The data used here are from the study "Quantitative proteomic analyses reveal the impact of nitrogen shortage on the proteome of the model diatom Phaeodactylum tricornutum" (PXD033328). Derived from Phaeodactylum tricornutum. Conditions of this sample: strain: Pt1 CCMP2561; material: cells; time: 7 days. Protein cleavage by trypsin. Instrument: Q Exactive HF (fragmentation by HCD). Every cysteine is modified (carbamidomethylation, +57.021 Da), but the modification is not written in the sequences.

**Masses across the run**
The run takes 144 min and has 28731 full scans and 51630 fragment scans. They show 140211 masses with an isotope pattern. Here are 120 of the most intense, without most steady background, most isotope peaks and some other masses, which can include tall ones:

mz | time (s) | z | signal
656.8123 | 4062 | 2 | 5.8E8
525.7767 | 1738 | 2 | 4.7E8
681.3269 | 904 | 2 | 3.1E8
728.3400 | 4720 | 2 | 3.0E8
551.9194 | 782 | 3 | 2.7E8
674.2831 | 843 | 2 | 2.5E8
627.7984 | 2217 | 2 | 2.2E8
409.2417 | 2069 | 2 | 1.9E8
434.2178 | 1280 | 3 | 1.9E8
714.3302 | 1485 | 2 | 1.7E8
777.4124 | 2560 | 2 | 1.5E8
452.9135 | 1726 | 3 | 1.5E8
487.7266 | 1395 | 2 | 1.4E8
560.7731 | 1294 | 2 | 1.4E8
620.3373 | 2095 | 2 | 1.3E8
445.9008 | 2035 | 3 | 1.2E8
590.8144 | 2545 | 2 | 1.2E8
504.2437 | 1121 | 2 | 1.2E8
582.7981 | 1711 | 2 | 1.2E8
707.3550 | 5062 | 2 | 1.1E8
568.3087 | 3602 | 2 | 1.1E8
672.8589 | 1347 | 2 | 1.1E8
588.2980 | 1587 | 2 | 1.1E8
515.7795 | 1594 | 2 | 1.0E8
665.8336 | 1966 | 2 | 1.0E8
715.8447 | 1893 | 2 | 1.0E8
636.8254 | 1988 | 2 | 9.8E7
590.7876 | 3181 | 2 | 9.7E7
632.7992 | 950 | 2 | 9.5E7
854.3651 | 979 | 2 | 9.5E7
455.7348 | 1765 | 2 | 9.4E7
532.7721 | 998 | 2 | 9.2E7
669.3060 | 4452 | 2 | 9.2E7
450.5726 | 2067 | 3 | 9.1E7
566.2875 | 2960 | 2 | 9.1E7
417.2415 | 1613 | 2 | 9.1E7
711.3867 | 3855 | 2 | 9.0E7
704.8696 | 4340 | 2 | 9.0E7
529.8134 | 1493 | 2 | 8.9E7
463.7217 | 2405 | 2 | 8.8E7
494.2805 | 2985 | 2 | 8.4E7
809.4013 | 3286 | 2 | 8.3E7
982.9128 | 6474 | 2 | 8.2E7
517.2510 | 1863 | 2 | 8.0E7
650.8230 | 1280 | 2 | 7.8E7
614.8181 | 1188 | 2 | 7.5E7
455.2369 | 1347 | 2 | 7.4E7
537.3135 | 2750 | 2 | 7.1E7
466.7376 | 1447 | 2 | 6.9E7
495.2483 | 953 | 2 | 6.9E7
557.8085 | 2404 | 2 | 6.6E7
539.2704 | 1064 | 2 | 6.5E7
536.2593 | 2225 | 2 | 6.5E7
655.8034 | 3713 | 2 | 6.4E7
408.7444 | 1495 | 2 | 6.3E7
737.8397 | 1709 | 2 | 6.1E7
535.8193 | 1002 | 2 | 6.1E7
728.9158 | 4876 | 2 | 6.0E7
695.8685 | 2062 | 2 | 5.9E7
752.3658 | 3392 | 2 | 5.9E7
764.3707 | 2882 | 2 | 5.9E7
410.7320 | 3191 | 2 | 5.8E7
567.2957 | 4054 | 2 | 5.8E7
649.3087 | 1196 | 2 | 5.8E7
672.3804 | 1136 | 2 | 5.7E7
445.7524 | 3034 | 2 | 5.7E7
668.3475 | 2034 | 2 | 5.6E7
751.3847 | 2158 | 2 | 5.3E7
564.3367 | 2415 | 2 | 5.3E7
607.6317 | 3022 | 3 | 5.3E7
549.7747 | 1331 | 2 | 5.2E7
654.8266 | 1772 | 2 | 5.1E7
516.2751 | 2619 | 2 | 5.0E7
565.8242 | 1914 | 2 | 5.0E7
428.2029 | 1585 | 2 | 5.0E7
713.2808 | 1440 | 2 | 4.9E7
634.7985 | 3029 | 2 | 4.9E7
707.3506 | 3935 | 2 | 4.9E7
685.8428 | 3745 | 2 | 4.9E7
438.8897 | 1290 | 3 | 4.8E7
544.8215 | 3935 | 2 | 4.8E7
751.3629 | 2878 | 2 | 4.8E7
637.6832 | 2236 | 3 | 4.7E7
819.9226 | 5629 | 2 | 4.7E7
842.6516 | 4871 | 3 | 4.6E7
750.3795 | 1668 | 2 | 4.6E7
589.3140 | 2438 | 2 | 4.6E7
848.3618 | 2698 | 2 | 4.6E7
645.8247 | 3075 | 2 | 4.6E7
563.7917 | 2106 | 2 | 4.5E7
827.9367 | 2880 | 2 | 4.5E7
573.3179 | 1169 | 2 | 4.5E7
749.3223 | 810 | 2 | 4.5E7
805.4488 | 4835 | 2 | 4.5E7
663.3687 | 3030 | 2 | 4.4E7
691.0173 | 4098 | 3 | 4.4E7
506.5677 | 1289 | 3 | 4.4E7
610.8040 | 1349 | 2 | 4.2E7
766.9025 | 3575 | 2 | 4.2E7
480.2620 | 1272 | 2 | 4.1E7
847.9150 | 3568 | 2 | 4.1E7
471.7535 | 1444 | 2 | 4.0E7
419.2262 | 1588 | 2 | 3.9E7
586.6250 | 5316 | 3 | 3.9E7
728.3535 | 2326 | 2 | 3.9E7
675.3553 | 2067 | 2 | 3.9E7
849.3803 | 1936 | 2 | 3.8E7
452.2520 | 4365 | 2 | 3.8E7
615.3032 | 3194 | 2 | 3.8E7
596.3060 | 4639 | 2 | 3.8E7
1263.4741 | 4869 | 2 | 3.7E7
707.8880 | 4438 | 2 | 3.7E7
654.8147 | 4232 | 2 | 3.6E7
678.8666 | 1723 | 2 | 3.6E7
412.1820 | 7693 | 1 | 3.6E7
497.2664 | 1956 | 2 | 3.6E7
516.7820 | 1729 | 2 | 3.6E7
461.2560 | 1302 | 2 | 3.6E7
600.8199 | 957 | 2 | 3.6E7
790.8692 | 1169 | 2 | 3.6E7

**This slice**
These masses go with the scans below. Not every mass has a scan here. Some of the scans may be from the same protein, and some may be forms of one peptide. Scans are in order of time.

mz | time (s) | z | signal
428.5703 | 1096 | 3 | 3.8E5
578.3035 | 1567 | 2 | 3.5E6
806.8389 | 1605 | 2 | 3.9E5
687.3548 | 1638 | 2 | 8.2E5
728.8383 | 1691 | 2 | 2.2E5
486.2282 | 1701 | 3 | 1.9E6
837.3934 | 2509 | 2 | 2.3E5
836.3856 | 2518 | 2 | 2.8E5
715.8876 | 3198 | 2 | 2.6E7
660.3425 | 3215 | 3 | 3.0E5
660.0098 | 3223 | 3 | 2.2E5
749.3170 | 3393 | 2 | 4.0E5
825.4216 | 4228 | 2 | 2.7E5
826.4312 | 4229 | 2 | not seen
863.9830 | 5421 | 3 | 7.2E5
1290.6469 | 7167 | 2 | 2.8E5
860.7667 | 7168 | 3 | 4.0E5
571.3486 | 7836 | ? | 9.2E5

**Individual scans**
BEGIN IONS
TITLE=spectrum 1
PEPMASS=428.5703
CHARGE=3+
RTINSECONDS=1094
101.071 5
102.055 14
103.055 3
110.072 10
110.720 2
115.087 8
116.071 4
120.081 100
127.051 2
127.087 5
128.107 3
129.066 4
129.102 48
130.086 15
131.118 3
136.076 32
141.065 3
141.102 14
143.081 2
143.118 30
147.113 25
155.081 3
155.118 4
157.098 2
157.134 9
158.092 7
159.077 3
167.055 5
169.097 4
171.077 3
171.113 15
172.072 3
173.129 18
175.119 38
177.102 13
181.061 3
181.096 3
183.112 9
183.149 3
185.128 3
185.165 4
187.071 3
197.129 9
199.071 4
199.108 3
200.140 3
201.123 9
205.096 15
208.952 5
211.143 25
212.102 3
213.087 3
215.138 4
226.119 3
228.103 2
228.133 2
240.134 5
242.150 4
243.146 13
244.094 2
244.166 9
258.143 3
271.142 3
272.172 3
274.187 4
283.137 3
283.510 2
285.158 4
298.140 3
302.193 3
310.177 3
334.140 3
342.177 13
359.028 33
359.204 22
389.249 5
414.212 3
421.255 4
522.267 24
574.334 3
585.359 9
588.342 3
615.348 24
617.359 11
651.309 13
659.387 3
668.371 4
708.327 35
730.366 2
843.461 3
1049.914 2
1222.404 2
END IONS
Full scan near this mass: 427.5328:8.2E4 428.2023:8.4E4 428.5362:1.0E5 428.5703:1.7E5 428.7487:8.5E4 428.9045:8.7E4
Top candidate: AVGGGVLDPENKK
Posterior probability: 0.99
Competing matches: none
From: Uncharacterized protein (PTTT1_LOCUS36871, A0A8J9THU3)
Interpreted peaks: imm E at 102.055, y1-H2O at 129.102, y1-NH3 at 130.086, a2 at 143.118, y1 at 147.113, b2 at 171.113, a3 at 200.140, b3 at 228.133, b4 at 285.158, b5 at 342.177, y3 at 389.249, y5 at 615.348, y6 at 730.366, y7 at 843.461

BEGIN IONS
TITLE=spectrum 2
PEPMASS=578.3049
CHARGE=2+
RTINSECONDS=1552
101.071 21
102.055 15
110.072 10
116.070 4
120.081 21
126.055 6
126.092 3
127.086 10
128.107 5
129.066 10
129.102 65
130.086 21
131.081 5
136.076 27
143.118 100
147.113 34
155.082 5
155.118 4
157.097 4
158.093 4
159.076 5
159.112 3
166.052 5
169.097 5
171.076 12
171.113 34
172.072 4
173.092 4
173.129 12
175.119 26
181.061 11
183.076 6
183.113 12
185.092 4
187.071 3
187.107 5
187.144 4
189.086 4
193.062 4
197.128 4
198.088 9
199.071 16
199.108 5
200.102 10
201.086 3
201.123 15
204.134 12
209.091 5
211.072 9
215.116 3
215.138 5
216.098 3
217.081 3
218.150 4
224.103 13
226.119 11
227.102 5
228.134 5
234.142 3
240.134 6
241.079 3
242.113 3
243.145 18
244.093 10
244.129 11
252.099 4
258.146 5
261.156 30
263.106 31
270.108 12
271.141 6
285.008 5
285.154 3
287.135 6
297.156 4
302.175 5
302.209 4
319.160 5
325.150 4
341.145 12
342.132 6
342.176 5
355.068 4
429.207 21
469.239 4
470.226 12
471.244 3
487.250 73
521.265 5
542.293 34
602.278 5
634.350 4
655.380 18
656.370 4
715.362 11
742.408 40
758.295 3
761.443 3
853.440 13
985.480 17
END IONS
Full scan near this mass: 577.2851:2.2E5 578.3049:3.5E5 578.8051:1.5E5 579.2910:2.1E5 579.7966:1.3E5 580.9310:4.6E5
Against scan 1, this peptide measures about 128.09 Da lighter. Recurring here: scan 1's b2, b3, b4, b5 and y1. Shifted by that mass: scan 1's y3 to 261.156 (y2 here), y5 to 487.250 (y4 here), y6 to 602.278 (y5 here), y7 to 715.362 (y6 here).
Top candidate: AVGGGVLDPENK
Posterior probability: 0.99
Competing matches: none
From: Uncharacterized protein (PTTT1_LOCUS36871, A0A8J9THU3)
Interpreted peaks: imm E at 102.055, y1-H2O at 129.102, y1-NH3 at 130.086, a2 at 143.118, y1 at 147.113, b2 at 171.113, int GGG at 172.072, b3 at 228.134, y2-H2O at 243.145, y2-NH3 at 244.129, y2 at 261.156, int VGGG at 271.141, b4 at 285.154, int PEN at 341.145, int DPE at 342.132, b5 at 342.176, y4-H2O at 469.239, y4-NH3 at 470.226, y4 at 487.250, y5 at 602.278, y6 at 715.362, y8-H2O at 853.440

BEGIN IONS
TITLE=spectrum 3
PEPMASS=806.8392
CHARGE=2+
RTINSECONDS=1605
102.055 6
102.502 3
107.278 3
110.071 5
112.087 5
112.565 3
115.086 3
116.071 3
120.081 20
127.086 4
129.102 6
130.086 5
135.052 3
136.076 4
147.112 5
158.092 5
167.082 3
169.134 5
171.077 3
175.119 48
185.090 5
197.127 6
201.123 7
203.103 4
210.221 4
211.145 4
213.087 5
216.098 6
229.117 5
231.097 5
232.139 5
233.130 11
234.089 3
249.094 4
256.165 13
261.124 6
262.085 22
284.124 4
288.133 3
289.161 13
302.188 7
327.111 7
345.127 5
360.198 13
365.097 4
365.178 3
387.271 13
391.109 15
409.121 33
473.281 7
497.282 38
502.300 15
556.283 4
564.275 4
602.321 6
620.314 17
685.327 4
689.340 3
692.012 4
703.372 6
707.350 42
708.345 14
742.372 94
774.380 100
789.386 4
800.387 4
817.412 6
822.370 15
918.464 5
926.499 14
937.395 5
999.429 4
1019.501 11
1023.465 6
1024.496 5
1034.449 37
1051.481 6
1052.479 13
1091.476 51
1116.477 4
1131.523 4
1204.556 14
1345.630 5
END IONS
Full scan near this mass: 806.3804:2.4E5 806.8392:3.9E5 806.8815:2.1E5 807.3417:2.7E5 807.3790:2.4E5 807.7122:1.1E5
Top candidate: CTM[+15.9949]LGPDDSPYAGGR
Posterior probability: 0.99
Competing matches: none
From: UBC core domain-containing protein (PTTT1_LOCUS20464, A0A8J9SV16)
Interpreted peaks: imm R-NH3 at 112.087, imm Y at 136.076, y1-NH3 at 158.092, y1 at 175.119, y2 at 232.139, a2 at 234.089, b2 at 262.085, y3 at 289.161, y4 at 360.198, b3-H2O at 391.109, b3 at 409.121, y6 at 620.314, y7-H2O at 689.340, y7 at 707.350, y8 at 822.370, y9 at 937.395, y10 at 1034.449, y11 at 1091.476, y12 at 1204.556

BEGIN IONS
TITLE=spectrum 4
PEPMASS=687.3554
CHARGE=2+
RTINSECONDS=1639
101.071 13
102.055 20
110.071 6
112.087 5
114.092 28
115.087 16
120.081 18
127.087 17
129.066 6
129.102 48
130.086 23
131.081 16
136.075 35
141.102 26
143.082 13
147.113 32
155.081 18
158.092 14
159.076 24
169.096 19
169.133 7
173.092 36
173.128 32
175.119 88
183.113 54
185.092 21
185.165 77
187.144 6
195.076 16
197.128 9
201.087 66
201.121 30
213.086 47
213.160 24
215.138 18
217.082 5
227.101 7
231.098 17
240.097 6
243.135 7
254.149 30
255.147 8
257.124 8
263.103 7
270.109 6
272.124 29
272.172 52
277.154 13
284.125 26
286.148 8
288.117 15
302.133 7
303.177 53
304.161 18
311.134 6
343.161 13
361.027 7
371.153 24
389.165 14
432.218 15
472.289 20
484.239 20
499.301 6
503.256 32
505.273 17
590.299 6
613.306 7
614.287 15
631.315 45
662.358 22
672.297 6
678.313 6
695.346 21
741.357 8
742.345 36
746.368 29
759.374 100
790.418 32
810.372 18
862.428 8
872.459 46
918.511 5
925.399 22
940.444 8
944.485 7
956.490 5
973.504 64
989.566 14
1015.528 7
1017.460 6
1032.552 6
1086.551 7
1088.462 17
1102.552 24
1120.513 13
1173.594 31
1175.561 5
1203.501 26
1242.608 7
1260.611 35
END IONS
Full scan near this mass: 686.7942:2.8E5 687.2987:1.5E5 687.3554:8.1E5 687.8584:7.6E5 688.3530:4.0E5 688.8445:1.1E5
Top candidate: ISAETIQQAEQR
Posterior probability: 0.99
Competing matches: none
From: Uncharacterized protein (PHATRDRAFT_12161, B7FYB8)
Interpreted peaks: imm Q at 101.071, imm E at 102.055, imm R-NH3 at 112.087, y1-NH3 at 158.092, a2 at 173.128, y1 at 175.119, b2-H2O at 183.113, b2 at 201.121, b3-H2O at 254.149, int SAE-H2O at 270.109, int AET-H2O at 284.125, y2-NH3 at 286.148, int SAE at 288.117, int AET at 302.133, y2 at 303.177, int SAET at 389.165, y3 at 432.218, b5-H2O at 484.239, y4 at 503.256, y5-H2O at 613.306, y5-NH3 at 614.287, y5 at 631.315, y6-H2O at 741.357, y6-NH3 at 742.345, y6 at 759.374, y7 at 872.459, y8-NH3 at 956.490, y8 at 973.504, y9 at 1102.552, y10 at 1173.594, y11-H2O at 1242.608, y11 at 1260.611

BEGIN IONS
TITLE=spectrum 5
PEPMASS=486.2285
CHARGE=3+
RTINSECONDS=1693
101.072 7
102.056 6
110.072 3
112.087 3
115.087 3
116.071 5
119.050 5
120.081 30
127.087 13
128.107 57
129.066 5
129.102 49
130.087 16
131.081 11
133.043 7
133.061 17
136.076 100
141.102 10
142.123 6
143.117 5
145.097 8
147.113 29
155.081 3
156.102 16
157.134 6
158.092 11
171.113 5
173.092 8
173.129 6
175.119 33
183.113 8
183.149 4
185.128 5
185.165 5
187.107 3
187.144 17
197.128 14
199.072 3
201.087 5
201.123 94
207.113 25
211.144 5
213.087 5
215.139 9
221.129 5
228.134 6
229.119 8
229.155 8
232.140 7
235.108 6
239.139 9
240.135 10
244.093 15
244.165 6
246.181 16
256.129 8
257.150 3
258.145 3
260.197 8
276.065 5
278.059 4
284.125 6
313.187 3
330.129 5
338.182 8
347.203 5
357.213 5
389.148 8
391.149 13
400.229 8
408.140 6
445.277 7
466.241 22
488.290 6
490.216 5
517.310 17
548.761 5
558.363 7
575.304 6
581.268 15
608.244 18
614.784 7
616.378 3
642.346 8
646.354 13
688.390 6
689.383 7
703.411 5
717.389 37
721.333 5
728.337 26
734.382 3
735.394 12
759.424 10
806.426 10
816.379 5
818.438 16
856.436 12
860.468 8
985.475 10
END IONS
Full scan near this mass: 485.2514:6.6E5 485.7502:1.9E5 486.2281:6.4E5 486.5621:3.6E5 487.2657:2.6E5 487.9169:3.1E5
Top candidate: DIDQEKFDQYR
Posterior probability: 0.99
Competing matches: none
From: Protein fucoxanthin chlorophyll a/c protein (PTTT1_LOCUS22645, A0A8J9S671)
Interpreted peaks: imm Q at 101.072, imm E at 102.056, imm R-NH3 at 112.087, imm F at 120.081, imm Y at 136.076, y1-NH3 at 158.092, y1 at 175.119, a2 at 201.123, b2 at 229.119, y2 at 338.182, y3 at 466.241, y8-NH3^2+ at 548.761, y4 at 581.268, y9^2+ at 614.784, y5 at 728.337, y6 at 856.436, y7 at 985.475

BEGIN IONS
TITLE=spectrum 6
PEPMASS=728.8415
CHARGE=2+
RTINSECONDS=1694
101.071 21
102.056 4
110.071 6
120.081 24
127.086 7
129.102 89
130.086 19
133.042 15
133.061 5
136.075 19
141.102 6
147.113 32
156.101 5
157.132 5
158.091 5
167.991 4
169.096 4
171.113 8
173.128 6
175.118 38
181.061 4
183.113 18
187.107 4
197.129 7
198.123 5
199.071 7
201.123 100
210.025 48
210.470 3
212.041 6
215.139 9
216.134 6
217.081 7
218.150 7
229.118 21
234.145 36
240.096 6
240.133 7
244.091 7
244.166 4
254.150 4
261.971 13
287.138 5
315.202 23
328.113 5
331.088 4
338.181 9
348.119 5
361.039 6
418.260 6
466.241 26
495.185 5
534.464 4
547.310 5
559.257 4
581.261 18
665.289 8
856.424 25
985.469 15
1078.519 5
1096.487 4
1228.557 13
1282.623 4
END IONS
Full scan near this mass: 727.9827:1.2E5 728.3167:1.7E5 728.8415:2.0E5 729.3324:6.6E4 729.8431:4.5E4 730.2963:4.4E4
Same neutral mass as scan 5, in a different charge state and at about the same time. Recurring here: that scan's b2, y1, y2, y3, y4, y6 and y7.
Top candidate: DIDQEKFDQYR
Posterior probability: 0.99
Competing matches: none
From: Protein fucoxanthin chlorophyll a/c protein (PTTT1_LOCUS22645, A0A8J9S671)
Interpreted peaks: imm Q at 101.071, imm E at 102.056, imm F at 120.081, imm Y at 136.075, y1-NH3 at 158.091, y1 at 175.118, a2 at 201.123, b2 at 229.118, y2 at 338.181, y3 at 466.241, y4 at 581.261, y6 at 856.424, y7 at 985.469, y8-NH3 at 1096.487, y9 at 1228.557

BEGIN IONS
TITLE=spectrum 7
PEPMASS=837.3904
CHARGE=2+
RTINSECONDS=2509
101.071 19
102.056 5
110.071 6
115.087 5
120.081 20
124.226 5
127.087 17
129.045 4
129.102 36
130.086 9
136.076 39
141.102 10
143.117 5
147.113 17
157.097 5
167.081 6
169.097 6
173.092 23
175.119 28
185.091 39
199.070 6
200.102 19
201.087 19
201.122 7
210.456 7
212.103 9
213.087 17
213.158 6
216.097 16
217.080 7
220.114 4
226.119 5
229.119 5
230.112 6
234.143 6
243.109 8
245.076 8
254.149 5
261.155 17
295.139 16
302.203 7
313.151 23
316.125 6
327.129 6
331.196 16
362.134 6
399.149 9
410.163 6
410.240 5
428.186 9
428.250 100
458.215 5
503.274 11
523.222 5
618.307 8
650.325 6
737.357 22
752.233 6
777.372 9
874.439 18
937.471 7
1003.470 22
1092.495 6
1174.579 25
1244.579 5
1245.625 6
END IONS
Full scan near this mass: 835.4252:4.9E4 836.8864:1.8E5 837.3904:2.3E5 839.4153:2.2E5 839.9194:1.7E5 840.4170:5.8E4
Top candidate: DPNTGSYSISFNQNK at M+2
Posterior probability: 0.99
Competing matches: none
From: Uncharacterized protein (PHATRDRAFT_11391, B7FW15)
Interpreted peaks: imm Q at 101.071, imm F at 120.081, y1-H2O at 129.102, y1-NH3 at 130.086, imm Y at 136.076, y1 at 147.113, a2 at 185.091, b2 at 213.087, y2 at 261.155, int PNT-H2O at 295.139, int PNT at 313.151, b3 at 327.129, b4-H2O at 410.163, y5 at 650.325, y6 at 737.357, y8 at 937.471, y11 at 1244.579

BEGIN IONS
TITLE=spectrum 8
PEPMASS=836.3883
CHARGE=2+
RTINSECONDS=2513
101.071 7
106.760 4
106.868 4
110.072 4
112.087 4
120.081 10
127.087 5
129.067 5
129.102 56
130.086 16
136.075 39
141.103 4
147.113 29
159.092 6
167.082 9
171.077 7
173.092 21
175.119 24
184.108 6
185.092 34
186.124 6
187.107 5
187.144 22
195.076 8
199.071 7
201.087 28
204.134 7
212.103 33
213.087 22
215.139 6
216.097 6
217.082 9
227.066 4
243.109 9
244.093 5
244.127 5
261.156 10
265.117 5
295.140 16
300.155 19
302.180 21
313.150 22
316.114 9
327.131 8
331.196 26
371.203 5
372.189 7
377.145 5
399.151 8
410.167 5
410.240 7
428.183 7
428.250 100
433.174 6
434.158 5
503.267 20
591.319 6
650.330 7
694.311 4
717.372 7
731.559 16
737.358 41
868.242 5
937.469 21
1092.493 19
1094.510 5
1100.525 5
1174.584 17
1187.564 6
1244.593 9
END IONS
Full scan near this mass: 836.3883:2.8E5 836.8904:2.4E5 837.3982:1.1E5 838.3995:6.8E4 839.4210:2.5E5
Top candidate: DPNTGSYSISFNQNK
Posterior probability: 0.99
Competing matches: none
From: Uncharacterized protein (PHATRDRAFT_11391, B7FW15)
Interpreted peaks: imm Q at 101.071, imm F at 120.081, y1-H2O at 129.102, y1-NH3 at 130.086, imm Y at 136.075, y1 at 147.113, a2 at 185.092, b2-H2O at 195.076, b2 at 213.087, y2-NH3 at 244.127, y2 at 261.156, int PNT-H2O at 295.140, int PNT at 313.150, b3 at 327.131, y3-H2O at 371.203, y3-NH3 at 372.189, b4-H2O at 410.167, b4 at 428.183, y4 at 503.267, y5 at 650.330, y6 at 737.358, y8 at 937.469, y9 at 1100.525, y10 at 1187.564, y11 at 1244.593

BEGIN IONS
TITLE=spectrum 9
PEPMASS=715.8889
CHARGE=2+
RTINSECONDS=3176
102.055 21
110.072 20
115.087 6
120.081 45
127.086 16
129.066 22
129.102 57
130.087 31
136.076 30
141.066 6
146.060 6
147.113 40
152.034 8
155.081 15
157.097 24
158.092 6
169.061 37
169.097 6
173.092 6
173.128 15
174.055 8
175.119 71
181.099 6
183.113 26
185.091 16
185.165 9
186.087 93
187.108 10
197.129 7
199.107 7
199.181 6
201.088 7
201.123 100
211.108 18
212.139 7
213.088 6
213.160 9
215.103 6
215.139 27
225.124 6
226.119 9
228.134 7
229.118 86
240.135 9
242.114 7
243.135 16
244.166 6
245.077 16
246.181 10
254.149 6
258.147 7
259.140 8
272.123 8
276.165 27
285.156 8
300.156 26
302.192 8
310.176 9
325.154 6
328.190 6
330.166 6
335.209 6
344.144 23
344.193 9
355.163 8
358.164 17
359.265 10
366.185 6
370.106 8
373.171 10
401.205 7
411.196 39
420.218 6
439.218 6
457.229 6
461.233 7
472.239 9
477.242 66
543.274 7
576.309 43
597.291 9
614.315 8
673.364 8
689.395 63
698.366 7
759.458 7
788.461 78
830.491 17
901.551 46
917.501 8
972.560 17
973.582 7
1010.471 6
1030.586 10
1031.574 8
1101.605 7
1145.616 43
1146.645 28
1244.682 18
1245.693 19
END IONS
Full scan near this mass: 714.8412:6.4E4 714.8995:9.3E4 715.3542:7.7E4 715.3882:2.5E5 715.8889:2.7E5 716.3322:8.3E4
Top candidate: no confident match

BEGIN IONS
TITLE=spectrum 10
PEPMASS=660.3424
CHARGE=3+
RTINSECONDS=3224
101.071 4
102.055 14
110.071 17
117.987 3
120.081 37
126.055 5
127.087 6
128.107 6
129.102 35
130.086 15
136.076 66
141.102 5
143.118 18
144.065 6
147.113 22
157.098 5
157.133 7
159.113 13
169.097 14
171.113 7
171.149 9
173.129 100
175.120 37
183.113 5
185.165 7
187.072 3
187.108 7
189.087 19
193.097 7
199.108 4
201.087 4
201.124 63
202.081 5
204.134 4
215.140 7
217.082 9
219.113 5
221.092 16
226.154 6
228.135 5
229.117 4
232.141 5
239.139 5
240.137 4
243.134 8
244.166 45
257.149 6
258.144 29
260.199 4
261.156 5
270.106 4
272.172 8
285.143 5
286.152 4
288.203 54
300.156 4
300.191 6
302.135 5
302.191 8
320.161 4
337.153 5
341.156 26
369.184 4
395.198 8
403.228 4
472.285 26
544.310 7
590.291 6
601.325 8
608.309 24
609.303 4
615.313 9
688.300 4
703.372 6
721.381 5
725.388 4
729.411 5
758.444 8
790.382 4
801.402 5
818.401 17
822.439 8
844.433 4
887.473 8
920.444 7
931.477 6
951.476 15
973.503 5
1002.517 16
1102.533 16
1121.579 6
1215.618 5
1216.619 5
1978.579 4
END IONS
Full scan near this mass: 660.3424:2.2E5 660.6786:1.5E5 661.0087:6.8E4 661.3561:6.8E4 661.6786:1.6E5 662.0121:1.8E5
Top candidate: SIVVGGSYLEEDKEPSIR at M+1
Posterior probability: 0.99
Competing matches: none
From: FAD dependent oxidoreductase domain-containing protein (PHATRDRAFT_43271, B7FR71)
Interpreted peaks: imm E at 102.055, imm Y at 136.076, a2 at 173.129, y1 at 175.120, b2-H2O at 183.113, b2 at 201.124, int GGS at 202.081, y4-NH3^2+ at 228.135, y2 at 288.203, b3 at 300.191, y4 at 472.285, y5 at 601.325, y10^2+ at 608.309, y6 at 729.411, y14^2+ at 790.382, y8 at 973.503, y9 at 1102.533, y10 at 1215.618, y10 M+1 at 1216.619

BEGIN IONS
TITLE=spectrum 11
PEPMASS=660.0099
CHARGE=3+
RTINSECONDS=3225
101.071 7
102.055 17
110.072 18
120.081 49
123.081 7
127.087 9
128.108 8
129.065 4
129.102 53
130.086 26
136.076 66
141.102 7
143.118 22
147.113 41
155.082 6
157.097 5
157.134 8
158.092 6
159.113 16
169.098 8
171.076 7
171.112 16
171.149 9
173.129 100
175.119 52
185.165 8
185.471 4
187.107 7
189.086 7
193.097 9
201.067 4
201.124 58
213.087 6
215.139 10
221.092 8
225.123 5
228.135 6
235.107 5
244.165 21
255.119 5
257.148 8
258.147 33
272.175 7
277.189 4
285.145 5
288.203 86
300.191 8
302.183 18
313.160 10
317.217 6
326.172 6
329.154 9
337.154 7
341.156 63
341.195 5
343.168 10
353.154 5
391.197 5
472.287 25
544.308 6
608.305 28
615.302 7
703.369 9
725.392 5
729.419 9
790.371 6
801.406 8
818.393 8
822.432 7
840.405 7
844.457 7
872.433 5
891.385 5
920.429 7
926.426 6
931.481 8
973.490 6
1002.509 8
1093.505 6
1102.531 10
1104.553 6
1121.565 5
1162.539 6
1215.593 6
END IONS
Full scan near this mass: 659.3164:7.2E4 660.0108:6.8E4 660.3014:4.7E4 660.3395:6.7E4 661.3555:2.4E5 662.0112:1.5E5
Top candidate: SIVVGGSYLEEDKEPSIR
Posterior probability: 0.99
Competing matches: none
From: FAD dependent oxidoreductase domain-containing protein (PHATRDRAFT_43271, B7FR71)
Interpreted peaks: imm E at 102.055, imm Y at 136.076, y1-NH3 at 158.092, a2 at 173.129, y1 at 175.119, b2 at 201.124, y4-NH3^2+ at 228.135, y2 at 288.203, b3 at 300.191, y4 at 472.287, y10^2+ at 608.305, y6 at 729.419, y14^2+ at 790.371, y7 at 844.457, y8 at 973.490, y9 at 1102.531

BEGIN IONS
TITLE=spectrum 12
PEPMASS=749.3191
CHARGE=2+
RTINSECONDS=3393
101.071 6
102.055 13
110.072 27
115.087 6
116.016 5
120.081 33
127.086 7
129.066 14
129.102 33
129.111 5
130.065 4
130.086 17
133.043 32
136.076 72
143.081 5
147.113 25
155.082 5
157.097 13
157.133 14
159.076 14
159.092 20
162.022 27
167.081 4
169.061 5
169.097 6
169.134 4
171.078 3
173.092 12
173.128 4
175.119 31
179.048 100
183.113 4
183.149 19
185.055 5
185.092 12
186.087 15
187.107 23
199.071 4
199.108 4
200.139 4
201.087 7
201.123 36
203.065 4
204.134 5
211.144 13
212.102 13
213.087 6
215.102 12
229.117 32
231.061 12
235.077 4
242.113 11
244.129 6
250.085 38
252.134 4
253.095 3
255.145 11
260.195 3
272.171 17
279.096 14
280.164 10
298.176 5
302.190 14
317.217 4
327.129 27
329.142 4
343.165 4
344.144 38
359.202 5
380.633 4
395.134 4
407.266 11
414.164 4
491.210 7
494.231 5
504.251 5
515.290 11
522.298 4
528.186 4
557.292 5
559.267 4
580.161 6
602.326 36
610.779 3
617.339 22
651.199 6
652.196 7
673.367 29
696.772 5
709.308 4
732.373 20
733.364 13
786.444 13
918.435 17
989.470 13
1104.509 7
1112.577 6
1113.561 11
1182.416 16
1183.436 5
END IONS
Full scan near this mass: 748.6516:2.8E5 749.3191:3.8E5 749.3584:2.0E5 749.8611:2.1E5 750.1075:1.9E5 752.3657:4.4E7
Top candidate: DDYDAWDLTNNR
Posterior probability: 0.99
Competing matches: none
From: Uncharacterized protein (PHATRDRAFT_12161, B7FYB8)
Interpreted peaks: imm Y at 136.076, imm W at 159.092, y1 at 175.119, a2 at 203.065, b2 at 231.061, y4 at 504.251, y5 at 617.339, y6 at 732.373, y7 at 918.435, y8 at 989.470, y9 at 1104.509

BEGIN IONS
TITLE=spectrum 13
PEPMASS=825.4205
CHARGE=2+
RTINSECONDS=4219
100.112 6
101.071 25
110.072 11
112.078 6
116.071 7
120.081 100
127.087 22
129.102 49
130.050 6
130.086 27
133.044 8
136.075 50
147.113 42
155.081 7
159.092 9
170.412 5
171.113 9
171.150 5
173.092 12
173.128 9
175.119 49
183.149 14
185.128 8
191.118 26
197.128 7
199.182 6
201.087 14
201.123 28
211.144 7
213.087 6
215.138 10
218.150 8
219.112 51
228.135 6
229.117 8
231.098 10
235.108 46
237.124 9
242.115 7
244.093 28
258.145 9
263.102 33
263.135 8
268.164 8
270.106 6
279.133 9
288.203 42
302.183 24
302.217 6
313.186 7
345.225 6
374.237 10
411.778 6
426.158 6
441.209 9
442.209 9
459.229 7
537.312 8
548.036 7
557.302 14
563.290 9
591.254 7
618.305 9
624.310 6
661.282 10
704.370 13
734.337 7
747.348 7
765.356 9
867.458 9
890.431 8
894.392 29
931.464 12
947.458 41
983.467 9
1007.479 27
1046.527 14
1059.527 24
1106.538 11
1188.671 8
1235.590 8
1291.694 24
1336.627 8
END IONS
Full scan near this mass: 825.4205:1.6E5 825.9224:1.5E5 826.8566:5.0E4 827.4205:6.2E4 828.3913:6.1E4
Top candidate: FAISTAGAALEEDVQK
Posterior probability: 0.85
Competing matches: none
From: Uncharacterized protein (PHATRDRAFT_12161, B7FYB8)
Interpreted peaks: imm Q at 101.071, imm F at 120.081, y1-H2O at 129.102, y1-NH3 at 130.086, y1 at 147.113, a2 at 191.118, b2 at 219.112, y2-NH3 at 258.145, int GAAL at 313.186, y3 at 374.237, y5 at 618.305, y6 at 747.348, y8 at 931.464, y10 at 1059.527

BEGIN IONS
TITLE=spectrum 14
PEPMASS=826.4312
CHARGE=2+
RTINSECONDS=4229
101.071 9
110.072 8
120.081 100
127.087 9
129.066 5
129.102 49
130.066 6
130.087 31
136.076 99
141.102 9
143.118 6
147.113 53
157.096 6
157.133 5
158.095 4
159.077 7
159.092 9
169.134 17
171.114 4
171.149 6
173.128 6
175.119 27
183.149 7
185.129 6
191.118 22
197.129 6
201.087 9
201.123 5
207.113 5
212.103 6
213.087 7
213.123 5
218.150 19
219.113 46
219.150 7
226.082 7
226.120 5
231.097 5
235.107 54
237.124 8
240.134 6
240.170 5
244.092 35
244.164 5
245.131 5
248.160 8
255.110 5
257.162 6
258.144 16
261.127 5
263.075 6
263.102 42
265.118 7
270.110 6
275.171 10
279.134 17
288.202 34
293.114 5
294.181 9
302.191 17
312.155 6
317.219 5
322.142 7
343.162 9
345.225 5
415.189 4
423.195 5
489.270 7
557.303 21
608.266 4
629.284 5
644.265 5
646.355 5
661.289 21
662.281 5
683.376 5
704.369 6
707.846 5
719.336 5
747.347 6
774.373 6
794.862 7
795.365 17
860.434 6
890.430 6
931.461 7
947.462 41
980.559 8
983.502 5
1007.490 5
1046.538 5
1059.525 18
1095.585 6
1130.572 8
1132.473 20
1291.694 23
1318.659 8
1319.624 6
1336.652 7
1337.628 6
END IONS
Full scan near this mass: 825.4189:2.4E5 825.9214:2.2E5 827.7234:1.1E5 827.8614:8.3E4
Top candidate: FAISTAGAALEEDVQK at M+2
Posterior probability: 0.99
Competing matches: none
From: Uncharacterized protein (PHATRDRAFT_12161, B7FYB8)
Interpreted peaks: imm Q at 101.071, imm F at 120.081, y1-H2O at 129.102, y1-NH3 at 130.087, y1 at 147.113, a2 at 191.118, b2 at 219.113, y2-H2O at 257.162, y2-NH3 at 258.144, y2 at 275.171, int DVQ at 343.162, y4 at 489.270, y14-NH3^2+ at 707.846, y6 at 747.347, y7 at 860.434, y8 at 931.461, y10 at 1059.525, y11 at 1130.572, y13 at 1318.659

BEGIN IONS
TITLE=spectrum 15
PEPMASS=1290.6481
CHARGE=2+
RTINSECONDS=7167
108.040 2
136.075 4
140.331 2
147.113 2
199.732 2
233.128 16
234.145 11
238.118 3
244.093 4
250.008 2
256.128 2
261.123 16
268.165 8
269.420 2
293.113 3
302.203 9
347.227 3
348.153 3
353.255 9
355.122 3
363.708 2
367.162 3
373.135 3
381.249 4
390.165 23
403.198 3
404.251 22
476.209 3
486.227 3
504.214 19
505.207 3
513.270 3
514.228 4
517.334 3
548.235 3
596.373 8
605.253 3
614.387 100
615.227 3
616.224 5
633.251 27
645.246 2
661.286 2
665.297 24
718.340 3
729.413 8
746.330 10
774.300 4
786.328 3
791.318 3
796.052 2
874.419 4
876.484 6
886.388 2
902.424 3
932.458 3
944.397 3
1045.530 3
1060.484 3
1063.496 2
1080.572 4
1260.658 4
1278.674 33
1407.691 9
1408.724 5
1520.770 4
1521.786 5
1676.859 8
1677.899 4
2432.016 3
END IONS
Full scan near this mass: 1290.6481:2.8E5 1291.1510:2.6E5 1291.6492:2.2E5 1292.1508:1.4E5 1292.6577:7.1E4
Top candidate: ASPYENELGVIEPTGFFDPLGLSK
Posterior probability: 0.99
Competing matches: none
From: Protein fucoxanthin chlorophyll a/c protein (PTTT1_LOCUS22645, A0A8J9S671)
Interpreted peaks: imm Y at 136.075, y1 at 147.113, int PY-CO at 233.128, y2 at 234.145, b3-H2O at 238.118, int EN at 244.093, b3 at 256.128, int PY at 261.123, int PLG at 268.165, int YE at 293.113, y3 at 347.227, int SPY at 348.153, int ENE-H2O at 355.122, int ENE at 373.135, int PLGL at 381.249, int PYE at 390.165, int PTGF at 403.198, y4 at 404.251, y5 at 517.334, b5 at 548.235, y6-H2O at 596.373, y6 at 614.387, int PYENE at 633.251, b6-NH3 at 645.246, int PTGFFD at 665.297, y7 at 729.413, int PYENEL at 746.330, b7-NH3 at 774.300, b7 at 791.318, y8 at 876.484, b8-H2O at 886.388, b9-NH3 at 944.397, b10 at 1060.484, y10 at 1080.572, y12-H2O at 1260.658, y12 at 1278.674, y13 at 1407.691, y16 at 1676.859

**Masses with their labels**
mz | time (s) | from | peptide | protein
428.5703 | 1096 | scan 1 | AVGGGVLDPENKK | Uncharacterized protein (A0A8J9THU3)
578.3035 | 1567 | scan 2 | AVGGGVLDPENK | Uncharacterized protein (A0A8J9THU3)
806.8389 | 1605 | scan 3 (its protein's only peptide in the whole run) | CTM[+15.9949]LGPDDSPYAGGR | UBC core domain-containing protein (A0A8J9SV16) (rests on one peptide)
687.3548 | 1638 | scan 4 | ISAETIQQAEQR | Uncharacterized protein (B7FYB8)
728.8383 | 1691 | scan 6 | DIDQEKFDQYR | Protein fucoxanthin chlorophyll a/c protein (A0A8J9S671)
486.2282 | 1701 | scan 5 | DIDQEKFDQYR | Protein fucoxanthin chlorophyll a/c protein (A0A8J9S671)
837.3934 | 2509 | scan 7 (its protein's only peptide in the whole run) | DPNTGSYSISFNQNK at M+2 | Uncharacterized protein (B7FW15) (rests on one peptide)
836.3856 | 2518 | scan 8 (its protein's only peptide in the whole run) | DPNTGSYSISFNQNK | Uncharacterized protein (B7FW15) (rests on one peptide)
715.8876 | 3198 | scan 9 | no label | -
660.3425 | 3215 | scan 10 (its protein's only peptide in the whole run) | SIVVGGSYLEEDKEPSIR at M+1 | FAD dependent oxidoreductase domain-containing protein (B7FR71) (rests on one peptide)
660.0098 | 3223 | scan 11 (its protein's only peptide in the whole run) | SIVVGGSYLEEDKEPSIR | FAD dependent oxidoreductase domain-containing protein (B7FR71) (rests on one peptide)
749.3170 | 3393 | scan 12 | DDYDAWDLTNNR | Uncharacterized protein (B7FYB8)
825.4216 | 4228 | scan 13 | FAISTAGAALEEDVQK | Uncharacterized protein (B7FYB8)
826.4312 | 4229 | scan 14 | FAISTAGAALEEDVQK at M+2 | Uncharacterized protein (B7FYB8)
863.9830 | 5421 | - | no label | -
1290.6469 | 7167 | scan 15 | ASPYENELGVIEPTGFFDPLGLSK | Protein fucoxanthin chlorophyll a/c protein (A0A8J9S671)
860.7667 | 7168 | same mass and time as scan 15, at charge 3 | ASPYENELGVIEPTGFFDPLGLSK | Protein fucoxanthin chlorophyll a/c protein (A0A8J9S671)
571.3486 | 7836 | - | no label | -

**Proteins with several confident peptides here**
- Scans 1 and 2: 2 peptides of Uncharacterized protein (PTTT1_LOCUS36871, A0A8J9THU3). These scans cover residues 37-49 of its 102 residues.
- Scans 4, 12, 13 and 14: 3 peptides of Uncharacterized protein (PHATRDRAFT_12161, B7FYB8). These scans cover residues 3-14, 41-52 and 162-177 of its 250 residues.
- Scans 5, 6 and 15: 2 peptides of Protein fucoxanthin chlorophyll a/c protein (PTTT1_LOCUS22645, A0A8J9S671). These scans cover residues 30-64 of its 197 residues.